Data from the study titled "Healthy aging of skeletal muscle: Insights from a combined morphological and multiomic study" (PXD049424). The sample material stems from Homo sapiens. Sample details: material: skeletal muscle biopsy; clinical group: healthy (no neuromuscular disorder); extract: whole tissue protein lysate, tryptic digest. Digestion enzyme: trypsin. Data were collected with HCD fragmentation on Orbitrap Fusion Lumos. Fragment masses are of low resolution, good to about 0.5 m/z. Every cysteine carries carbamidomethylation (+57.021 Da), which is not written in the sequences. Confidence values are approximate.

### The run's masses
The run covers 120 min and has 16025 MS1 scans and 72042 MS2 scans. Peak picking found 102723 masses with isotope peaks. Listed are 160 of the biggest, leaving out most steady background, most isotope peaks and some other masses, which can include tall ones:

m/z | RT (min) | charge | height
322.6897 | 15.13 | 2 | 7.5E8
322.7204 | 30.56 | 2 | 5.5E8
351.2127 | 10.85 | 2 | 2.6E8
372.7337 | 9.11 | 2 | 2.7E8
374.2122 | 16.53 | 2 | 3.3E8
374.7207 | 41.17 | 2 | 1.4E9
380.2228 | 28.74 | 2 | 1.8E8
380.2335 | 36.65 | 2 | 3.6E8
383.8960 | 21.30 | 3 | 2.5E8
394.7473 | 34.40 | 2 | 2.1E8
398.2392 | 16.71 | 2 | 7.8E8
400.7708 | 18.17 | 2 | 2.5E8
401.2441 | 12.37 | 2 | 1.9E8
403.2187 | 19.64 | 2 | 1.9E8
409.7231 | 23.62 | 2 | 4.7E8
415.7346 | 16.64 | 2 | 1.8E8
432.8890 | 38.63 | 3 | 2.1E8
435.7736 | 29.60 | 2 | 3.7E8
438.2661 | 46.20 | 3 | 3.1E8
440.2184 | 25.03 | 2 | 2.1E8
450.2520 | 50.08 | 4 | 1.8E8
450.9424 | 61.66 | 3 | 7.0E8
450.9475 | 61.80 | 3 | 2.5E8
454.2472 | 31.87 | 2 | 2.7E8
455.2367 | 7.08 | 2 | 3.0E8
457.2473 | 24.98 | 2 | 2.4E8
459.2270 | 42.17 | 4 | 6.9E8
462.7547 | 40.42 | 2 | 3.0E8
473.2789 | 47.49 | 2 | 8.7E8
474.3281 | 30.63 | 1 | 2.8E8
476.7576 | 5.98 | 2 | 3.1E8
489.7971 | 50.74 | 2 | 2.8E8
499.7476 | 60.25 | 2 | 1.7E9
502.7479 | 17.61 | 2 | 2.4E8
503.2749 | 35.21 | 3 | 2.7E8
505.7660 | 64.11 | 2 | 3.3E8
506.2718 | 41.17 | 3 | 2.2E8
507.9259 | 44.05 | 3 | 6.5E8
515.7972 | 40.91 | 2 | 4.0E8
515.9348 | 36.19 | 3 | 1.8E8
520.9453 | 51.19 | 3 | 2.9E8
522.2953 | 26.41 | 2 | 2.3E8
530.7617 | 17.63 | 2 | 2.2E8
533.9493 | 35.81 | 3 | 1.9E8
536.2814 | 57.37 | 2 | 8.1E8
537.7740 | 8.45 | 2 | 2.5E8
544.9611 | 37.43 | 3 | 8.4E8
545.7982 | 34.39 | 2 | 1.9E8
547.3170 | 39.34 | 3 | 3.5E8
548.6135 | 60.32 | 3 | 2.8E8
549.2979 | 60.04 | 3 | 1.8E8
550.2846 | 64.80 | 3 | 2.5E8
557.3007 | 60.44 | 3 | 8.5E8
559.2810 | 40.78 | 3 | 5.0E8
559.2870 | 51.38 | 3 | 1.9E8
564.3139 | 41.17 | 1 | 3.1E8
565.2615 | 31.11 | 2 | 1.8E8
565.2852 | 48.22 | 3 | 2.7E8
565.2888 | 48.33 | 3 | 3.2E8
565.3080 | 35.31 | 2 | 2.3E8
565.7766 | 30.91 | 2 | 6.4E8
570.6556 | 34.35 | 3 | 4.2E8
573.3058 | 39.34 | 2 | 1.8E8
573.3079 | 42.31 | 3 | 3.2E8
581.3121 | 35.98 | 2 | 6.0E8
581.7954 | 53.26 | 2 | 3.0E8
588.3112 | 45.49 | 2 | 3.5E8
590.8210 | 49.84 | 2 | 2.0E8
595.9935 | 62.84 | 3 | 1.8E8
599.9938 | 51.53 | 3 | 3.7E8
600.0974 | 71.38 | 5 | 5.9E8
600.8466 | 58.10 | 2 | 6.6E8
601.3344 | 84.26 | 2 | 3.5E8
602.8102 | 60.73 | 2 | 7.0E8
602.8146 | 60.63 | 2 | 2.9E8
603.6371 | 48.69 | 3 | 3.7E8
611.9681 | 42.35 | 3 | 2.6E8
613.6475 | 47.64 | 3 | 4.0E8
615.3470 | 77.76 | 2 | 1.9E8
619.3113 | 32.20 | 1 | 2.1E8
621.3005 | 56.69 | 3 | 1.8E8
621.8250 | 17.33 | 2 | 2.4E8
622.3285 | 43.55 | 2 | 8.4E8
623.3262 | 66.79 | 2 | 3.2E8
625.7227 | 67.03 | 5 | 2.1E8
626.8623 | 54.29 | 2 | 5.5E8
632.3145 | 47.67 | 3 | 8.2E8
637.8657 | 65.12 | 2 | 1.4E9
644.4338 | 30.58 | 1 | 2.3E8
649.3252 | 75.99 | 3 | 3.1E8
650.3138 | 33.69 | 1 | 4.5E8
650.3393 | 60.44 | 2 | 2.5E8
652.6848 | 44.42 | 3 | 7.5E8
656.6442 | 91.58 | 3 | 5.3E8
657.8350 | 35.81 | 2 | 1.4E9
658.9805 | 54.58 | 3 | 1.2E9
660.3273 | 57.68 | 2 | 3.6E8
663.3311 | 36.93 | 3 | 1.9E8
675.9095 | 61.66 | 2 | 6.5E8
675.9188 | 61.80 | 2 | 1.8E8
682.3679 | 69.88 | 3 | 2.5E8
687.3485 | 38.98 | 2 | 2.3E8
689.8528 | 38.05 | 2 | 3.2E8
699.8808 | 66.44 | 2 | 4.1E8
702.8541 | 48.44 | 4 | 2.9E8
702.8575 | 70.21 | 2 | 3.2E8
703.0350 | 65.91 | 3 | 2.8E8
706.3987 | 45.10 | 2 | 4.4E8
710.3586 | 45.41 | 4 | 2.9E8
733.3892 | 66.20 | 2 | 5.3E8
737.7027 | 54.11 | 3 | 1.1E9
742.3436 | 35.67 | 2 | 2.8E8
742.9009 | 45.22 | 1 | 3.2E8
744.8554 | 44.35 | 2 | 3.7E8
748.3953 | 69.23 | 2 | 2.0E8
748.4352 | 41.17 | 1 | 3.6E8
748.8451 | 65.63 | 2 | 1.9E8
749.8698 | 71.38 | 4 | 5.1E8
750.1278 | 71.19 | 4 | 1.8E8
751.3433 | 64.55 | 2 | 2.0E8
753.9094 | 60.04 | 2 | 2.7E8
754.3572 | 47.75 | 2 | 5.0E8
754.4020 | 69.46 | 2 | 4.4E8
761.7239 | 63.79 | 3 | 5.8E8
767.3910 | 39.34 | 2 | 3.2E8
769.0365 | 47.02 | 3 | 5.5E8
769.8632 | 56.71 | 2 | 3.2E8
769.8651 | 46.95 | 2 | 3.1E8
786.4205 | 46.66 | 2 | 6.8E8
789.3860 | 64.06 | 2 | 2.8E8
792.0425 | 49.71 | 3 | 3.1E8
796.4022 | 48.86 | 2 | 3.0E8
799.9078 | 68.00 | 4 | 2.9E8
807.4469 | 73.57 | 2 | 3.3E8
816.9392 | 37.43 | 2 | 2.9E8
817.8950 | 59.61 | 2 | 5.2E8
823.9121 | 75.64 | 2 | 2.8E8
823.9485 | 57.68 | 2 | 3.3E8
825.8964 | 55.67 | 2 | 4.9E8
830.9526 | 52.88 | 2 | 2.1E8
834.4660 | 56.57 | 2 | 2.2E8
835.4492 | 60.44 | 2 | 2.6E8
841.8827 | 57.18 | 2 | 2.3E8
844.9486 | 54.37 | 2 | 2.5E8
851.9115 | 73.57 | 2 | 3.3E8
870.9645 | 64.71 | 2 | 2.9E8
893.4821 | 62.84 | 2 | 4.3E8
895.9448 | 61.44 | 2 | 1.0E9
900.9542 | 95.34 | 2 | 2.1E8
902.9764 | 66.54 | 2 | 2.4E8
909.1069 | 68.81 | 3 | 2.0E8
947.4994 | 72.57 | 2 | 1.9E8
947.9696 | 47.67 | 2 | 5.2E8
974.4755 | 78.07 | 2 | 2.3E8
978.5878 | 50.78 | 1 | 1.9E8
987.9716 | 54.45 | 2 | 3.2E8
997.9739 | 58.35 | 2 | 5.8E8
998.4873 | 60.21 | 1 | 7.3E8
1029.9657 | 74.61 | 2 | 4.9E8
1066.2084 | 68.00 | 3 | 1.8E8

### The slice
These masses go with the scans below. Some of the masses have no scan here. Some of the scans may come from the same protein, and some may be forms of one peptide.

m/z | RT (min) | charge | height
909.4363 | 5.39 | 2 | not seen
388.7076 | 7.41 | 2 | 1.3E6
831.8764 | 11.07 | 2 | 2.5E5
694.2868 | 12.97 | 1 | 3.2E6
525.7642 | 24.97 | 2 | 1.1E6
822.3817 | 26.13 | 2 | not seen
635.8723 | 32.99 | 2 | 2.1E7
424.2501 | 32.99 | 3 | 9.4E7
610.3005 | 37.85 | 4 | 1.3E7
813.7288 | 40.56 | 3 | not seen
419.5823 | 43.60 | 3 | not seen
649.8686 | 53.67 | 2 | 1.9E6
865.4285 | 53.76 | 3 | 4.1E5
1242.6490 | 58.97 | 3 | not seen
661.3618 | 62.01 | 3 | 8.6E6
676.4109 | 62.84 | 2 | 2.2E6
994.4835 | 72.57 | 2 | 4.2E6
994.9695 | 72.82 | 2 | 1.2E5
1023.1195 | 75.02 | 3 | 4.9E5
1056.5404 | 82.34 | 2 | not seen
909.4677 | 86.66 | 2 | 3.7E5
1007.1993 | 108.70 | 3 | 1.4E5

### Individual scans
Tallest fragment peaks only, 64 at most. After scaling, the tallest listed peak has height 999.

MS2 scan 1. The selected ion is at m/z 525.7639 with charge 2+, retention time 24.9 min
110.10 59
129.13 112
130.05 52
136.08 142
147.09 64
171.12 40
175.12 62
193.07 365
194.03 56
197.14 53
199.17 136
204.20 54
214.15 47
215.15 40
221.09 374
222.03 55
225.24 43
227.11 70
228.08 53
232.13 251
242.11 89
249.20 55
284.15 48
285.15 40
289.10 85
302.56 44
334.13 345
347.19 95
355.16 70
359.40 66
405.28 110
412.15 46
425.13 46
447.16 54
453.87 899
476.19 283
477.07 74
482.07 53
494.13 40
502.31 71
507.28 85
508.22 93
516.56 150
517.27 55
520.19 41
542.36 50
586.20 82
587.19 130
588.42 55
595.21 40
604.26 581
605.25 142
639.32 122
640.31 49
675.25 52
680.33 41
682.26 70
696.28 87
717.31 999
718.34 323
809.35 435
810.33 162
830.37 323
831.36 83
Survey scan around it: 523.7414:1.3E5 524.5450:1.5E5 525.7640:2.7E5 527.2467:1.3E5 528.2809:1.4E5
Sequences that fit:
#1 GYILQEDGR (0.99)
Protein: Fibrillin-1 (FBN1, P35555)
Matched peaks:
136.08 immonium Y
175.12 y1
193.07 a2
214.15 y2-18
221.09 b2
232.13 y2
334.13 b3
347.19 y3
447.16 b4
476.19 y4
477.07 y4 isotope
516.56 precursor-18^2
586.20 y5-18
587.19 y5-17
604.26 y5
605.25 y5 isotope
717.31 y6
718.34 y6 isotope
830.37 y7
831.36 y7 isotope

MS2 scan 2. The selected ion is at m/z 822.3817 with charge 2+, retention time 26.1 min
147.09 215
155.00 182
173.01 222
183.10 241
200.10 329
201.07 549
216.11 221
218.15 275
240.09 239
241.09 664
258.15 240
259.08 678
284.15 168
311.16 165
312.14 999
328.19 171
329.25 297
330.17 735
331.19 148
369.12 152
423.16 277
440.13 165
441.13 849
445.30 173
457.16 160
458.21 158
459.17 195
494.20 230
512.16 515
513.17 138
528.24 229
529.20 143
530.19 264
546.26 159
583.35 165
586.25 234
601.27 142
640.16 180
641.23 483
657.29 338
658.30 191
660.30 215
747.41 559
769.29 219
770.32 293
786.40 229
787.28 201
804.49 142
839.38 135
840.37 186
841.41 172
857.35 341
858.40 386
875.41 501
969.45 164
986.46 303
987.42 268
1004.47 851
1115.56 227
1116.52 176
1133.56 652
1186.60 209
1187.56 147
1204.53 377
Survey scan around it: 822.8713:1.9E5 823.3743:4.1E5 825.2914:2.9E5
Sequences that fit:
#1 QAEEAEE(-18.01)QSNTNLAK (0.50)
#2 QAEE(-18.01)AEEQSNTNLAK (0.15)
#3 QAEEAE(-18.01)EQSNTNLAK (0.10)
#4 QAEEAEEQS(-18.01)NTNLAK (0.05)
Same sequence; the site is what is uncertain.
Protein: Myosin-2 (MYH2, Q9UKX2), if the peptide is right
Matched peaks for the first candidate:
147.09 y1
183.10 b2-17
200.10 b2
218.15 y2
311.16 b3-18
312.14 b3-17
329.25 b3
331.19 y3
440.13 b4-18
441.13 b4-17
445.30 y4
458.21 b4
512.16 b5-17
513.17 b5-17 isotope
529.20 b5
546.26 y5
641.23 b6-17
658.30 b6
660.30 y6
747.41 y7
769.29 b7
875.41 y8
969.45 y9-17
986.46 y9
1115.56 y10
1116.52 y10 isotope
1186.60 y11
1187.56 y11 isotope

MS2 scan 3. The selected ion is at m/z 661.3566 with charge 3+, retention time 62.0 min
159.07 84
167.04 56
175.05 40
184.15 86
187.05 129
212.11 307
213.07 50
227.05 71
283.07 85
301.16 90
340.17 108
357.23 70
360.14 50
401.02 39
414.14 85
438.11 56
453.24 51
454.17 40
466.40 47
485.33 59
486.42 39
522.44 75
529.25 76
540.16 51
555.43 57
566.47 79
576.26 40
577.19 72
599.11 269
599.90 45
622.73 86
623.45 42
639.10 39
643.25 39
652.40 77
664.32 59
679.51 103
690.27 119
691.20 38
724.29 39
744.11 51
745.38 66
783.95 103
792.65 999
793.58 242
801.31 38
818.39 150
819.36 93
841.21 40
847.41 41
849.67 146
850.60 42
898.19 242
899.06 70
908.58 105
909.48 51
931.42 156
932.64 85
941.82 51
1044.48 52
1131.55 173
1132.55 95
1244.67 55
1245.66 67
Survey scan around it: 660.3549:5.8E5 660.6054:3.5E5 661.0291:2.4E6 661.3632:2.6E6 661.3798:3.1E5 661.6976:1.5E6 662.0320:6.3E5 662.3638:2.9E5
Sequences that fit:
#1 VSPN(+0.98)PELLSLLQNSEGKR (0.85)
#2 VSPNPELLSLLQNSEGKR picked at isotope +1 (0.05)
Protein: Synaptopodin-2 (SYNPO2, Q9UMS6)
Matched peaks for the first candidate:
159.07 a2
175.05 y1
187.05 b2
360.14 y3
566.47 y10^2
576.26 y5
622.73 y11^2
679.51 y12^2
690.27 y6
691.20 y6 isotope
744.11 y13^2
792.65 y14^2
801.31 y7-17
818.39 y7
819.36 y7 isotope
849.67 y15^2
898.19 y16^2
931.42 y8
1044.48 y9
1131.55 y10
1132.55 y10 isotope
1244.67 y11

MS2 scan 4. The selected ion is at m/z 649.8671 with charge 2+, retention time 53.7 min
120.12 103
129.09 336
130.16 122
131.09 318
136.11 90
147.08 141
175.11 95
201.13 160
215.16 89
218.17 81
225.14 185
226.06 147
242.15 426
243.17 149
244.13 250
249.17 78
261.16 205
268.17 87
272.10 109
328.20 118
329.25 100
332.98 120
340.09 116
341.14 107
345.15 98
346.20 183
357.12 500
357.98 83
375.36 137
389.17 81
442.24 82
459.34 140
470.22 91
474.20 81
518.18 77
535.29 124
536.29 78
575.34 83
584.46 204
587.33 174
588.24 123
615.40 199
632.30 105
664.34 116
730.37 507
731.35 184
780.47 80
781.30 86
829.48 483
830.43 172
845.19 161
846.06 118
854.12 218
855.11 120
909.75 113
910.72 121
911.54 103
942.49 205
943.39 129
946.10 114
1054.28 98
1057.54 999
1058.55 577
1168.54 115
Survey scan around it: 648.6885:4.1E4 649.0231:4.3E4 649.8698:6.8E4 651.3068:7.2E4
Sequences that fit:
#1 LQDLVDK(+27.99)LQAK (0.90)
Protein: Myosin-2 (MYH2, Q9UKX2) (or a close relative)
Matched peaks:
129.09 y1-18
147.08 y1
201.13 y2-17
218.17 y2
225.14 b2-17
242.15 b2
328.20 y3-18
340.09 b3-17
346.20 y3
357.12 b3
357.98 b3 isotope
442.24 a4 or y4-17
459.34 y4
470.22 b4
615.40 y5
730.37 y6
731.35 y6 isotope
829.48 y7
830.43 y7 isotope
942.49 y8
943.39 y8 isotope
1057.54 y9
1058.55 y9 isotope

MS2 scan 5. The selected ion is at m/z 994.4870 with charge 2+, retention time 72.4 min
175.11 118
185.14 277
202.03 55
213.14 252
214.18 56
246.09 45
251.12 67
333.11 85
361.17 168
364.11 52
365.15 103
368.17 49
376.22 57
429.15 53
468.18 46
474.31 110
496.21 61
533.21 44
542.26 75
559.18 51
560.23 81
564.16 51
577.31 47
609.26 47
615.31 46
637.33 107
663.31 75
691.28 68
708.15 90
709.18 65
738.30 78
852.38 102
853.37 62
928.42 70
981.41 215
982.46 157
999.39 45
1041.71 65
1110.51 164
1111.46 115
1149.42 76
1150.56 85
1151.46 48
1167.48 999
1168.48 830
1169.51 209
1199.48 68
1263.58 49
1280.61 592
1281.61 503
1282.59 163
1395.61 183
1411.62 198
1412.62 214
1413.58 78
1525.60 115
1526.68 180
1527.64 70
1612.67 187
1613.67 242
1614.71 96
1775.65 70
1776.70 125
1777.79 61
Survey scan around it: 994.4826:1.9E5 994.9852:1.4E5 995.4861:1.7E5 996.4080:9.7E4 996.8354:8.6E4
Sequences that fit:
#1 VLYSNMLGEENTYLWR (0.99)
Protein: Solute carrier family 25 member 3 (SLC25A3, Q00325)
Matched peaks:
175.11 y1
185.14 a2
213.14 b2
361.17 y2
376.22 b3
474.31 y3
559.18 b5-18
560.23 b5-17
577.31 b5
637.33 y4
691.28 b6-17
708.15 b6
738.30 y5
852.38 y6
853.37 y6 isotope
981.41 y7
982.46 y7 isotope
1110.51 y8
1111.46 y8 isotope
1149.42 y9-18
1150.56 y9-17
1151.46 y9-17 isotope
1167.48 y9
1168.48 y9 isotope
1263.58 y10-17
1280.61 y10
1281.61 y10 isotope
1411.62 y11
1412.62 y11 isotope
1525.60 y12
1612.67 y13
1775.65 y14

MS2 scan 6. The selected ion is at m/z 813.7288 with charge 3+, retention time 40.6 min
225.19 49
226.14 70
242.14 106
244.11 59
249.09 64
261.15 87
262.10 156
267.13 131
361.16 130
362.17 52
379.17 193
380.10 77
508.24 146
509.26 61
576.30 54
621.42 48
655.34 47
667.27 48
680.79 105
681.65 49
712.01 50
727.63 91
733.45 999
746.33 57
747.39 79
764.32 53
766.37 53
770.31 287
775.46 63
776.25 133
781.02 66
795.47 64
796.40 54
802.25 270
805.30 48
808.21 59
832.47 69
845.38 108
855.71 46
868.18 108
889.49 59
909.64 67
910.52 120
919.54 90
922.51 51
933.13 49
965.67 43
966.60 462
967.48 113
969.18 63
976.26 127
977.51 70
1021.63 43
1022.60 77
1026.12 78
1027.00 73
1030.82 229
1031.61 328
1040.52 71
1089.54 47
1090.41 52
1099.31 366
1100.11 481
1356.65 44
Sequences that fit:
#1 LQHELEEAEERADIAESQ(+0.98)VNK (0.35)
#2 IQHELEEAEERADIAESQ(+0.98)VNK (0.35)
#3 LQHELEEAEERADIAESQVN(+0.98)K (0.25)
Protein: Myosin-2 (MYH2, Q9UKX2) (or a close relative)
Matched peaks for the first candidate:
225.19 b2-17
242.14 b2
244.11 y2-17
261.15 y2
361.16 b3-18
379.17 b3
508.24 b4
509.26 b4 isotope
576.30 y5
621.42 b5
680.79 y12^2
733.45 y19^3
770.31 y20-18^3 or y20-17^3
781.02 y14^2
832.47 b14^2
845.38 y15^2
868.18 b15^2
889.49 y8
966.60 y17^2
976.26 b17^2
1030.82 y18^2
1040.52 b18^2
1099.31 y19^2

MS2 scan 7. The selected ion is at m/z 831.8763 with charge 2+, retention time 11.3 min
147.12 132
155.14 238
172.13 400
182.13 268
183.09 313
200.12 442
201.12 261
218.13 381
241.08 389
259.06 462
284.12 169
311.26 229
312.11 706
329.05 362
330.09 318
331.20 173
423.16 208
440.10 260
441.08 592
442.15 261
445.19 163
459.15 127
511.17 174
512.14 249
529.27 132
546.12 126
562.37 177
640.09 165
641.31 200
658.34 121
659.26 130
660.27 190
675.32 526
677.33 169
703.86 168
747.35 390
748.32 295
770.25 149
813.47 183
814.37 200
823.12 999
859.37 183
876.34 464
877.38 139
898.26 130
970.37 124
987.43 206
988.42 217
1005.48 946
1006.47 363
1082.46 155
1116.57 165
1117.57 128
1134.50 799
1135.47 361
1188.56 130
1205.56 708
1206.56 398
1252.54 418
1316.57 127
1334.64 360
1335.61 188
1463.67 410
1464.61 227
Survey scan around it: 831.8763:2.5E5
Sequences that fit:
#1 QAEEAEEQ(+0.98)SNTNLAK (0.70)
#2 QAEEAEEQSN(+0.98)TNLAK (0.25)
Same sequence; the site is what is uncertain.
Protein: Myosin-2 (MYH2, Q9UKX2)
Matched peaks for the first candidate:
147.12 y1
172.13 a2
182.13 b2-18
183.09 b2-17
200.12 b2
218.13 y2
311.26 b3-18
312.11 b3-17
329.05 b3
331.20 y3
440.10 b4-18
441.08 b4-17
445.19 y4
511.17 b5-18
512.14 b5-17
529.27 b5 or y5-17
641.31 b6-17
658.34 b6
660.27 y6
747.35 y7
770.25 b7-17
823.12 precursor-18^2
859.37 y8-17
876.34 y8
877.38 y8 isotope
898.26 b8-18
987.43 y9-18
988.42 y9-17
1005.48 y9
1006.47 y9 isotope
1116.57 y10-18
1117.57 y10-18 isotope
1134.50 y10
1135.47 y10 isotope
1188.56 y11-17
1205.56 y11
1206.56 y11 isotope
1316.57 y12-18
1334.64 y12
1335.61 y12 isotope
1463.67 y13
1464.61 y13 isotope

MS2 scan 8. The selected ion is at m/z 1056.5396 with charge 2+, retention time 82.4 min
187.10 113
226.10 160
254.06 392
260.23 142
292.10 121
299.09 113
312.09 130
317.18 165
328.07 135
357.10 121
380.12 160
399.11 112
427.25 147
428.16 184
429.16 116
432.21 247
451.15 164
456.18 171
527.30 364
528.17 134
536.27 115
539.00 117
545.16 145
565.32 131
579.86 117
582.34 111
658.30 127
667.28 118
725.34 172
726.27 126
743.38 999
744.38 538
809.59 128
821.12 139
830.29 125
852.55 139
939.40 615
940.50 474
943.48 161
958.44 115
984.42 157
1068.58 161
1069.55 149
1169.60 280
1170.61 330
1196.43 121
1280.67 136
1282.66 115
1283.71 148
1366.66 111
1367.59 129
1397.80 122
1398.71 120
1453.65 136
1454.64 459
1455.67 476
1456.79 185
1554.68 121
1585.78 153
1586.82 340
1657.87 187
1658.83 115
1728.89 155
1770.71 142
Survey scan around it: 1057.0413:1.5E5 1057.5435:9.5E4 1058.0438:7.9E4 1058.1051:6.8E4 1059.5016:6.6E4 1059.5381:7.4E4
Sequences that fit:
#1 GPVMAAMGDLTEPVPTLDLGK (0.99)
Protein: Myozenin-3 (MYOZ3, Q8TDC0)
Matched peaks:
187.10 y2-17
226.10 a3
254.06 b3
299.09 y3-18
317.18 y3
357.10 a4
428.16 a5
432.21 y4
456.18 b5
527.30 b6
528.17 b6 isotope
545.16 y5
658.30 b7
725.34 y7-18
743.38 y7
744.38 y7 isotope
830.29 b9
939.40 y9
940.50 y9 isotope
943.48 b10
1068.58 y10
1169.60 y11
1282.66 y12
1397.80 y13
1398.71 y13 isotope
1454.64 y14
1455.67 y14 isotope
1585.78 y15

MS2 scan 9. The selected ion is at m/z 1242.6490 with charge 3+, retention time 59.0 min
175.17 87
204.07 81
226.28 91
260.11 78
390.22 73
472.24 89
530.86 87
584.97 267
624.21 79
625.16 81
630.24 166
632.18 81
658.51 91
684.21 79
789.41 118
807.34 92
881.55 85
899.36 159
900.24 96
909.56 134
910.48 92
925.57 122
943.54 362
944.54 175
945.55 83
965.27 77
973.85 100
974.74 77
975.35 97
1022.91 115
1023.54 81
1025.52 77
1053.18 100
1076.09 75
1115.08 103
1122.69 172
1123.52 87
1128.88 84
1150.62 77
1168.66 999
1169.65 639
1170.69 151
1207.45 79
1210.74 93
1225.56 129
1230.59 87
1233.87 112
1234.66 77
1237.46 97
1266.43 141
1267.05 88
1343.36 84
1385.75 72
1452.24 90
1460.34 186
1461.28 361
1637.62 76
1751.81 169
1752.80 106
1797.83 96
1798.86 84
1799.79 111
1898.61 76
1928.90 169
Sequences that fit:
#1 GTSSTLLFPHSTQLSGSNLPSSTAADPKPGLTSEVLK (0.90)
Protein: Muscular LMNA-interacting protein (MLIP, Q5VWP3)
Matched peaks:
260.11 y2
472.24 y9^2
584.97 y11^2
789.41 y7
807.34 b8
899.36 y18^2 or b18-18^2
925.57 y9-18
943.54 y9
944.54 y9 isotope
965.27 b19^2
973.85 y29^3 or b30-18^3
1022.91 y30^3
1023.54 b10-18
1076.09 y22-18^2
1128.88 y23^2
1150.62 y11-18
1168.66 y11
1169.65 y11 isotope
1343.36 y27^2
1460.34 y29^2 or b30-18^2
1797.83 y18
1798.86 y18 isotope
1928.90 b19

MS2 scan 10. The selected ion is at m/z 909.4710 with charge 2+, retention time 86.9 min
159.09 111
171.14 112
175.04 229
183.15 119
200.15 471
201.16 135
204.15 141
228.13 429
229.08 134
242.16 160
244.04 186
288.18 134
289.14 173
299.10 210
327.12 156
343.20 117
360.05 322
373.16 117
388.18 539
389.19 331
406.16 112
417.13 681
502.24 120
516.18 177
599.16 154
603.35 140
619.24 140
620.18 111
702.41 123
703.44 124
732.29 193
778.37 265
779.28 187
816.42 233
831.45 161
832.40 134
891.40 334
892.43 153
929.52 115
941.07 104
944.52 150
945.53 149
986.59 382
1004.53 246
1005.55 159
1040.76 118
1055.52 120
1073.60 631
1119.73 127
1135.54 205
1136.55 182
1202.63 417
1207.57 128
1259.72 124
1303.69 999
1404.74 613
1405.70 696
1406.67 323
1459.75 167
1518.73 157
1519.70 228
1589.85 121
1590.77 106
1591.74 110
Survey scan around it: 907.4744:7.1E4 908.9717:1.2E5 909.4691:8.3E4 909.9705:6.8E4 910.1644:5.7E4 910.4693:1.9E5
Sequences that fit: unassigned

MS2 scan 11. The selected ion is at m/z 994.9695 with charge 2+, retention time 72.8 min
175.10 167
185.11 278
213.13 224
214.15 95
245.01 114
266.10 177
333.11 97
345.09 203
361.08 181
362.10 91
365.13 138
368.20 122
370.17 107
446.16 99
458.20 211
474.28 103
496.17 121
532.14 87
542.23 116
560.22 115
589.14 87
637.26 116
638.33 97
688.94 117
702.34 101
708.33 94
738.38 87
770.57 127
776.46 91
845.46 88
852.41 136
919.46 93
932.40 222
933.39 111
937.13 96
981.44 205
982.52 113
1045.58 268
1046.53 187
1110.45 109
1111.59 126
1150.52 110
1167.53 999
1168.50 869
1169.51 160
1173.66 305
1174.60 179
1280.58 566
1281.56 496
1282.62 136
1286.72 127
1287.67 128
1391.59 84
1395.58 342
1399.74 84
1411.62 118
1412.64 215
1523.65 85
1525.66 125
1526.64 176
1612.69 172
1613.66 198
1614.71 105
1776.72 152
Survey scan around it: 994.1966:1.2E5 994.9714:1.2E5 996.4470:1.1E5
Sequences that fit:
#1 VLYSN(+0.98)MLGEENTYLWR (0.40)
#2 VLYSNMLGEENTYLWR picked at isotope +1 (0.10)
#3 VLYSNMLGEEN(+0.98)TYLWR (0.10)
Protein: Solute carrier family 25 member 3 (SLC25A3, Q00325), if the peptide is right
Matched peaks for the first candidate:
175.10 y1
185.11 a2
213.13 b2
361.08 y2
474.28 y3
560.22 b5-18
637.26 y4
738.38 y5
852.41 y6
981.44 y7
982.52 y7 isotope
1110.45 y8
1150.52 y9-17
1167.53 y9
1168.50 y9 isotope
1280.58 y10
1281.56 y10 isotope
1411.62 y11
1526.64 y12
1613.66 y13
1614.71 y13 isotope
1776.72 y14

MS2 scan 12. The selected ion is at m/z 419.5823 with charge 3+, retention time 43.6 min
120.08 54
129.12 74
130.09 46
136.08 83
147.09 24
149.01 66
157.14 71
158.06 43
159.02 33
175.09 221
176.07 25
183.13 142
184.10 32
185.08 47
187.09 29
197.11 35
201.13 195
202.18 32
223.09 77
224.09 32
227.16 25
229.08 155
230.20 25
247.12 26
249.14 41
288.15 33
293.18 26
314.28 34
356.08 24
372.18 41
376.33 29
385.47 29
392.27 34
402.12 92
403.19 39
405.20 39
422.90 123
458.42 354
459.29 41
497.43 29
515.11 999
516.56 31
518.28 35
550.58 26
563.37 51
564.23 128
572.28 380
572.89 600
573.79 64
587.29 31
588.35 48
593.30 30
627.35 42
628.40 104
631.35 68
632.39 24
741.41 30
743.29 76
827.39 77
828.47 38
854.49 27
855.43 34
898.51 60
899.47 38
Sequences that fit:
#1 EKGSS(-18.01)ASLVLKR (0.25)
#2 EKGSSAS(-18.01)LVLKR (0.20)
Same sequence; the site is what is uncertain.
Protein: Solute carrier family 25 member 3 (SLC25A3, Q00325), if the peptide is right
Matched peaks for the first candidate:
175.09 y1
402.12 b4
515.11 y4
564.23 y11^2
628.40 y5
855.43 y8

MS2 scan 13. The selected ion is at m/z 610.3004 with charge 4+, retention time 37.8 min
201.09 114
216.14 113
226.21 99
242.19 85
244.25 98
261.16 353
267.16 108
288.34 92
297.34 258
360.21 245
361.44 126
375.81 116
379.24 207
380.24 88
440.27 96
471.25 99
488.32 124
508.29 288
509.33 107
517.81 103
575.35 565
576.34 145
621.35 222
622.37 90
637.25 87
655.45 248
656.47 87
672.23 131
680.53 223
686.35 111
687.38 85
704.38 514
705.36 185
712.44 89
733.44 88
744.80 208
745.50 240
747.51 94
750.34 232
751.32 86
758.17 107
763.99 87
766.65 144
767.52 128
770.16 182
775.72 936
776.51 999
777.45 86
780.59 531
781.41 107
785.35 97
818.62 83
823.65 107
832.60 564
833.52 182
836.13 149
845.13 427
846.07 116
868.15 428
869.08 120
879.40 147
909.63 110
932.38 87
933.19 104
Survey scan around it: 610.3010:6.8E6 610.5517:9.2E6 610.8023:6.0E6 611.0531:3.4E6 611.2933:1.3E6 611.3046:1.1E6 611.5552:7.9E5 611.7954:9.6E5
Sequences that fit:
#1 LQHELEEAEERADIAESQVNK (0.50)
#2 IQHELEEAEERADIAESQVNK (0.50)
The sequence fits with Ile and with Leu.
Protein: Myosin-2 (MYH2, Q9UKX2) (or a close relative)
Matched peaks for the first candidate:
242.19 b2
261.16 y2
288.34 y5^2
360.21 y3
375.81 b6^2
379.24 b3
440.27 b7^2
471.25 y4-17
488.32 y4
508.29 b4
509.33 b4 isotope
575.35 y5
576.34 y5 isotope
621.35 b5
622.37 b5 isotope
680.53 y12^2
686.35 y6-18
704.38 y6
705.36 y6 isotope
744.80 y13^2
750.34 b6
751.32 b6 isotope
775.72 b13^2 or y20^3
780.59 y14^2
832.60 b14^2
845.13 y15^2
868.15 b15^2
879.40 b7
909.63 y16^2
932.38 b16^2 or b8-18

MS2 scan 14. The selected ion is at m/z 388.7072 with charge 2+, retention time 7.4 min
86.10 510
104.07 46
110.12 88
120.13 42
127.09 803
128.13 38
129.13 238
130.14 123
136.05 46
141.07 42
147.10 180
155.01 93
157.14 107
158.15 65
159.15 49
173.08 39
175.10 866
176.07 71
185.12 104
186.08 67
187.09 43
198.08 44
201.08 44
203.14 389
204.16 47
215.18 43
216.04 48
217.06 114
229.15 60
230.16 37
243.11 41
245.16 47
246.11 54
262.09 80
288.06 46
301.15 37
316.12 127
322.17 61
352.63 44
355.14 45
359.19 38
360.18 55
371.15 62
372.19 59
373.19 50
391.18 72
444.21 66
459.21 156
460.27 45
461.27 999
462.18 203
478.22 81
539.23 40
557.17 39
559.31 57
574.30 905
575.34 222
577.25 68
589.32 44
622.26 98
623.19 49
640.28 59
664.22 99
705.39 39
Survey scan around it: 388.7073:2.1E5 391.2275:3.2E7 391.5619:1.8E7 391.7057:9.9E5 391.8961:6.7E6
Sequences that fit:
#1 AMLAGSAR (0.99)
Protein: Myozenin-3 (MYOZ3, Q8TDC0)
Matched peaks:
86.10 immonium L/I
104.07 immonium M
157.14 y1-18
175.10 y1 or a2
185.12 b2-18
203.14 b2
229.15 y2-17
246.11 y2
316.12 b3
359.19 a4
461.27 y5
462.18 y5 isotope
574.30 y6
575.34 y6 isotope
705.39 y7

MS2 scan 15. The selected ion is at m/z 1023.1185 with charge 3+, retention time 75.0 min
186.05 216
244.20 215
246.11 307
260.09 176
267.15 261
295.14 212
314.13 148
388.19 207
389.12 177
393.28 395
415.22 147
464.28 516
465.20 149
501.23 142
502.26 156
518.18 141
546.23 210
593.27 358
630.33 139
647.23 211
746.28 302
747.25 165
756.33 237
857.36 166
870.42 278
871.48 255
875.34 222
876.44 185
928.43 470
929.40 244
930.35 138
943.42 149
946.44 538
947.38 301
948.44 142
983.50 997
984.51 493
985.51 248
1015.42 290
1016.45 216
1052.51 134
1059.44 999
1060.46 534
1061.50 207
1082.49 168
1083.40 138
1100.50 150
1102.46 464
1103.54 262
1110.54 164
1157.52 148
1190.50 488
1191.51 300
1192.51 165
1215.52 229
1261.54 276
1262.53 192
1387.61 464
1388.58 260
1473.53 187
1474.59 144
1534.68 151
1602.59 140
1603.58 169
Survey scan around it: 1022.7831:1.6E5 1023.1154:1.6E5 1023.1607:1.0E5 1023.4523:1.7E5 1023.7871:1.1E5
Sequences that fit:
#1 QKYSPLSAEYDGYSSEASIDEGNCIQR (0.25)
#2 ICNNGRCINTDGSFHCVCNAGFHVTR picked at isotope +1 (0.20)
The evidence is split between these peptides.
Matched peaks for the first candidate:
857.36 b8-18
875.34 b8

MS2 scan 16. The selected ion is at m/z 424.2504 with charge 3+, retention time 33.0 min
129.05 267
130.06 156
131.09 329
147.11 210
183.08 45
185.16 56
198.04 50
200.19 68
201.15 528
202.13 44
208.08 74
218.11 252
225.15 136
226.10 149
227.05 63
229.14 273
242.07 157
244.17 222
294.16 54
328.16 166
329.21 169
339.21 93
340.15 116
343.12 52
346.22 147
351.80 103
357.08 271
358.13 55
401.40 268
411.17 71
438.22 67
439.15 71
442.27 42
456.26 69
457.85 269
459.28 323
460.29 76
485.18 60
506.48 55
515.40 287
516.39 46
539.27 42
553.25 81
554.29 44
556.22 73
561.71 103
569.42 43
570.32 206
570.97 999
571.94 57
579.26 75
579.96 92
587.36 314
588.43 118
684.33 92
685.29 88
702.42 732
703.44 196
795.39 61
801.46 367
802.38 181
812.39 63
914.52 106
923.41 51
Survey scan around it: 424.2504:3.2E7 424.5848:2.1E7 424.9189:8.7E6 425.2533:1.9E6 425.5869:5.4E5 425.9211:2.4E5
Compared with scan 4, this peptide measures about 27.99 Da lighter. Shared peaks include scan 4's b2, b3, y1, y2, y3 and y4. Moved by the same mass: that scan's y5 to 587.36, y6 to 702.42, y7 to 801.46, y8 to 914.52.
Sequences that fit:
#1 LQDLVDKLQAK (0.99)
Protein: Myosin-2 (MYH2, Q9UKX2) (or a close relative)
Matched peaks:
129.05 y1-18
147.11 y1
200.19 y2-18
218.11 y2
225.15 b2-17
242.07 b2
294.16 y5^2
328.16 y3-18
329.21 a3 or y3-17
339.21 b3-18
340.15 b3-17
346.22 y3
351.80 y6^2
357.08 b3
358.13 b3 isotope
401.40 y7^2
457.85 y8^2
459.28 y4
460.29 y4 isotope
515.40 y9^2
569.42 b5
570.32 y5-17 or y10-18^2
579.26 y10^2
587.36 y5
588.43 y5 isotope
684.33 b6
702.42 y6
703.44 y6 isotope
795.39 b7-17
801.46 y7
802.38 y7 isotope
812.39 b7
914.52 y8

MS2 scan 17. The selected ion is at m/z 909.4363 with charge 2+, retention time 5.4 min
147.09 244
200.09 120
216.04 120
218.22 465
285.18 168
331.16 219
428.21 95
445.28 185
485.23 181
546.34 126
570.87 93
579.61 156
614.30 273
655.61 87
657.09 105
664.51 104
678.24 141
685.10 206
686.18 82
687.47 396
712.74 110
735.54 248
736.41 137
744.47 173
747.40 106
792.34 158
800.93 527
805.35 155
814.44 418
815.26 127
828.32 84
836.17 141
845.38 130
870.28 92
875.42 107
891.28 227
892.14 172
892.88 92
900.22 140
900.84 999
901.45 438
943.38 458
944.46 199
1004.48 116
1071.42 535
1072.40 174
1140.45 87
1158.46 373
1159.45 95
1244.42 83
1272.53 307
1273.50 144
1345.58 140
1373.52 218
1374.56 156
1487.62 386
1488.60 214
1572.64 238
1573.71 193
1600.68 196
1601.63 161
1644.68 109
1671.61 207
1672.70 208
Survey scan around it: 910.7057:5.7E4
Sequences that fit:
#1 RQAEEAEEQSNTNLAK (0.99)
Protein: Myosin-2 (MYH2, Q9UKX2)
Matched peaks:
147.09 y1
200.09 y2-18
218.22 y2
285.18 b2
331.16 y3
428.21 y4-17
445.28 y4
485.23 b4
546.34 y5
614.30 b5
687.47 b12^2
744.47 b13^2
747.40 y7
800.93 b14^2
814.44 b7
815.26 b7 isotope
875.42 y8
900.22 precursor-18^2
943.38 b8
944.46 b8 isotope
1004.48 y9
1071.42 b9
1072.40 b9 isotope
1140.45 b10-18
1158.46 b10
1159.45 b10 isotope
1272.53 b11
1273.50 b11 isotope
1345.58 a12
1373.52 b12
1374.56 b12 isotope
1487.62 b13
1488.60 b13 isotope
1600.68 b14
1601.63 b14 isotope
1644.68 y15-17
1671.61 b15
1672.70 b15 isotope

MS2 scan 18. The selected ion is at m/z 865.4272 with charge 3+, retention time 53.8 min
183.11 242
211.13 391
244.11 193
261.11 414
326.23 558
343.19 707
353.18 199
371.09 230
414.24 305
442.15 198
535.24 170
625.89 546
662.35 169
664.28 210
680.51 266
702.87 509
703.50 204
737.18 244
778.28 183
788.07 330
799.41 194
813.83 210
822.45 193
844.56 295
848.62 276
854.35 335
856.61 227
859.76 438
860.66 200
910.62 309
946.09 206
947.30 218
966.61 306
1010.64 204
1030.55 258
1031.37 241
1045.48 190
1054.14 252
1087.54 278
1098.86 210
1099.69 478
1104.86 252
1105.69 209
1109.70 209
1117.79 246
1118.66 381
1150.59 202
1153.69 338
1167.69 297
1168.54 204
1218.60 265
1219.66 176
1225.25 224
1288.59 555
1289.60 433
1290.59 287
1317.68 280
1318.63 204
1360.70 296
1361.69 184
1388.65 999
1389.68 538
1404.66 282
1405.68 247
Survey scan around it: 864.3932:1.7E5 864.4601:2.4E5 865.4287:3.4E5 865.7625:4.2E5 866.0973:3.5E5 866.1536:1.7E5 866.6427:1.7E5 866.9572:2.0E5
Sequences that fit:
#1 (+27.99)-KLQHELEEAEERADIAESQVNK (0.50)
#2 K(+27.99)LQHELEEAEERADIAESQVNK (0.30)
Same sequence; the site is what is uncertain.
Protein: Myosin-2 (MYH2, Q9UKX2) (or a close relative), if the peptide is right
Matched peaks for the first candidate:
244.11 y2-17
261.11 y2
535.24 b4
664.28 b5
680.51 y12^2
854.35 b14^2
859.76 precursor-18^3
910.62 b15^2
946.09 b16^2
1010.64 b17^2
1030.55 y18^2
1054.14 b18^2
1098.86 y19^2
1167.69 b20^2
1218.60 b10-17

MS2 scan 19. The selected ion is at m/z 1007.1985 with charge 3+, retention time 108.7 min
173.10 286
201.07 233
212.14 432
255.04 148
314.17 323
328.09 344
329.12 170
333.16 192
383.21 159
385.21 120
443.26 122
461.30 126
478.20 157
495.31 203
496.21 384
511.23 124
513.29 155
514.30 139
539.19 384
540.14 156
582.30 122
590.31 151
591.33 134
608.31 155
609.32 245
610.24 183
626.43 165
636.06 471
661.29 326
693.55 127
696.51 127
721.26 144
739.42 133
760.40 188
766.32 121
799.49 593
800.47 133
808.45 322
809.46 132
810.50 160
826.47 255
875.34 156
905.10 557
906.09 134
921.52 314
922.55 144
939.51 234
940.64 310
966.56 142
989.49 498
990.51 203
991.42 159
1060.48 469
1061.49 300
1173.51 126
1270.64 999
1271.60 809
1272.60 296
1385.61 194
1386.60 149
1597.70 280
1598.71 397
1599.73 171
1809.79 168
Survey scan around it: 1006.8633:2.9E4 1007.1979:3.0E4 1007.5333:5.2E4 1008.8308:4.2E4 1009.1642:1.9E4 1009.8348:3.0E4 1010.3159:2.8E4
Sequences that fit:
#1 TVLLSIQALLSAPNPDDPLANDVAEQWK picked at isotope +1 (0.85)
Protein: Ubiquitin-conjugating enzyme E2 N (UBE2N, P61088)
Matched peaks:
173.10 a2
201.07 b2
314.17 b3
333.16 y2
443.26 y3-18
461.30 y3
495.31 y8^2
496.21 b5-18
590.31 y4
609.32 b6-18
636.06 y11^2
661.29 y5
693.55 y12^2
760.40 y6
799.49 y14^2
808.45 b8-18 or b16-18^2
826.47 b8
875.34 y7
905.10 y16^2
921.52 b9-18
939.51 b9
940.64 y17^2
989.49 y8
990.51 y8 isotope
1060.48 y9
1061.49 y9 isotope
1173.51 y10
1270.64 y11
1271.60 y11 isotope
1385.61 y12
1386.60 y12 isotope
1597.70 y14

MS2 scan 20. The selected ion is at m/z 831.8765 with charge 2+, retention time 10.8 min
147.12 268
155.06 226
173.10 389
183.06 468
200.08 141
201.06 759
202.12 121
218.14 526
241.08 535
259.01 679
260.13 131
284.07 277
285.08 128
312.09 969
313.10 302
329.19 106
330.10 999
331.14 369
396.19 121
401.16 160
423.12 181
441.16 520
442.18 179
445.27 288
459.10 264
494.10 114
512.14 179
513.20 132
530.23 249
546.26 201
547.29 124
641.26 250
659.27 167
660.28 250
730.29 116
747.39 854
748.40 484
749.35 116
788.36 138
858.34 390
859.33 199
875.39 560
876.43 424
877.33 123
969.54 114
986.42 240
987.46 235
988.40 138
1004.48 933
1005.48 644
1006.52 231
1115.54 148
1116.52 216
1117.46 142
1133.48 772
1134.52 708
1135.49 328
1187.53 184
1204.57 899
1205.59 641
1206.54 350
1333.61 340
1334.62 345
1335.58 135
Against scan 17, this peptide measures about 155.12 Da lighter. The peaks in common include scan 17's y1, y2, y4, y5, y7, y8 and y9. Moved by the same mass: scan 17's b4 to 330.10 (b3 here), b5 to 459.10 (b4 here), b7 to 659.27 (b6 here), b8 to 788.36 (b7 here).
Sequences that fit:
#1 Q(+0.98)AEEAEEQSNTNLAK (0.98)
Protein: Myosin-2 (MYH2, Q9UKX2)
Matched peaks:
147.12 y1
173.10 a2
183.06 b2-18
200.08 y2-18
201.06 b2
218.14 y2
312.09 b3-18
330.10 b3
441.16 b4-18
445.27 y4
459.10 b4
512.14 b5-18
530.23 b5
546.26 y5
641.26 b6-18
659.27 b6
660.28 y6
730.29 y7-17
747.39 y7
748.40 y7 isotope
788.36 b7
875.39 y8
986.42 y9-18 or b9-17
1004.48 y9
1005.48 y9 isotope
1115.54 y10-18
1116.52 y10-17
1133.48 y10
1187.53 y11-17
1204.57 y11
1205.59 y11 isotope
1333.61 y12
1334.62 y12 isotope

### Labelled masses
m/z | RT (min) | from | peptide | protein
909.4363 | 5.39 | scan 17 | RQAEEAEEQSNTNLAK | MYH2
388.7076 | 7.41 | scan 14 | AMLAGSAR | MYOZ3
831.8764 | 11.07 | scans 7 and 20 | Q(+0.98)AEEAEEQSNTNLAK | MYH2
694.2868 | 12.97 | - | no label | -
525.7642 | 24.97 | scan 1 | GYILQEDGR | FBN1
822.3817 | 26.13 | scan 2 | QAEEAEE(-18.01)QSNTNLAK (only a guess) | MYH2, if the peptide is right
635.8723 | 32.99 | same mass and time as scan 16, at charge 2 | LQDLVDKLQAK | MYH2 (or a close relative)
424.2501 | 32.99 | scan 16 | LQDLVDKLQAK | MYH2 (or a close relative)
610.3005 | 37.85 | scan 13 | LQHELEEAEERADIAESQVNK (I or L uncertain) | MYH2 (or a close relative)
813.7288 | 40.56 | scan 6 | LQHELEEAEERADIAESQ(+0.98)VNK (site uncertain) | MYH2 (or a close relative)
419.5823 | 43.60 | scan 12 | EKGSS(-18.01)ASLVLKR (only a guess) | SLC25A3, if the peptide is right
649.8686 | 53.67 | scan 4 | LQDLVDK(+27.99)LQAK | MYH2 (or a close relative)
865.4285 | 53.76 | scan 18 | (+27.99)-KLQHELEEAEERADIAESQVNK (uncertain) | MYH2 (or a close relative), if the peptide is right
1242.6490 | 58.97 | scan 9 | GTSSTLLFPHSTQLSGSNLPSSTAADPKPGLTSEVLK | MLIP
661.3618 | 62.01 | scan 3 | VSPN(+0.98)PELLSLLQNSEGKR (modification uncertain) | SYNPO2
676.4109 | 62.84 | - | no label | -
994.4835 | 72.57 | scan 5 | VLYSNMLGEENTYLWR | SLC25A3
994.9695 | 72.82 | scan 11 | VLYSN(+0.98)MLGEENTYLWR (only a guess) | SLC25A3, if the peptide is right
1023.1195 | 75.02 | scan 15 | QKYSPLSAEYDGYSSEASIDEGNCIQR (only a guess) | -
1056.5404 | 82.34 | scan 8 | GPVMAAMGDLTEPVPTLDLGK | MYOZ3
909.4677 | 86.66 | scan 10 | no label | -
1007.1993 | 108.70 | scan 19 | TVLLSIQALLSAPNPDDPLANDVAEQWK picked at isotope +1 | UBE2N

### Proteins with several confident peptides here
- Scans 4, 6, 7, 13, 16, 17 and 20: 4 peptides of Myosin-2 (MYH2, Q9UKX2). These scans cover residues 1870-1880, 1886-1901 and 1905-1925 of its 1941 residues. 2 of the peptides could also come from a close relative. Scans 2 and 18 may belong here too.
- Scans 8 and 14: 2 peptides of Myozenin-3 (MYOZ3, Q8TDC0). These scans cover residues 8-28 and 72-79 of its 251 residues.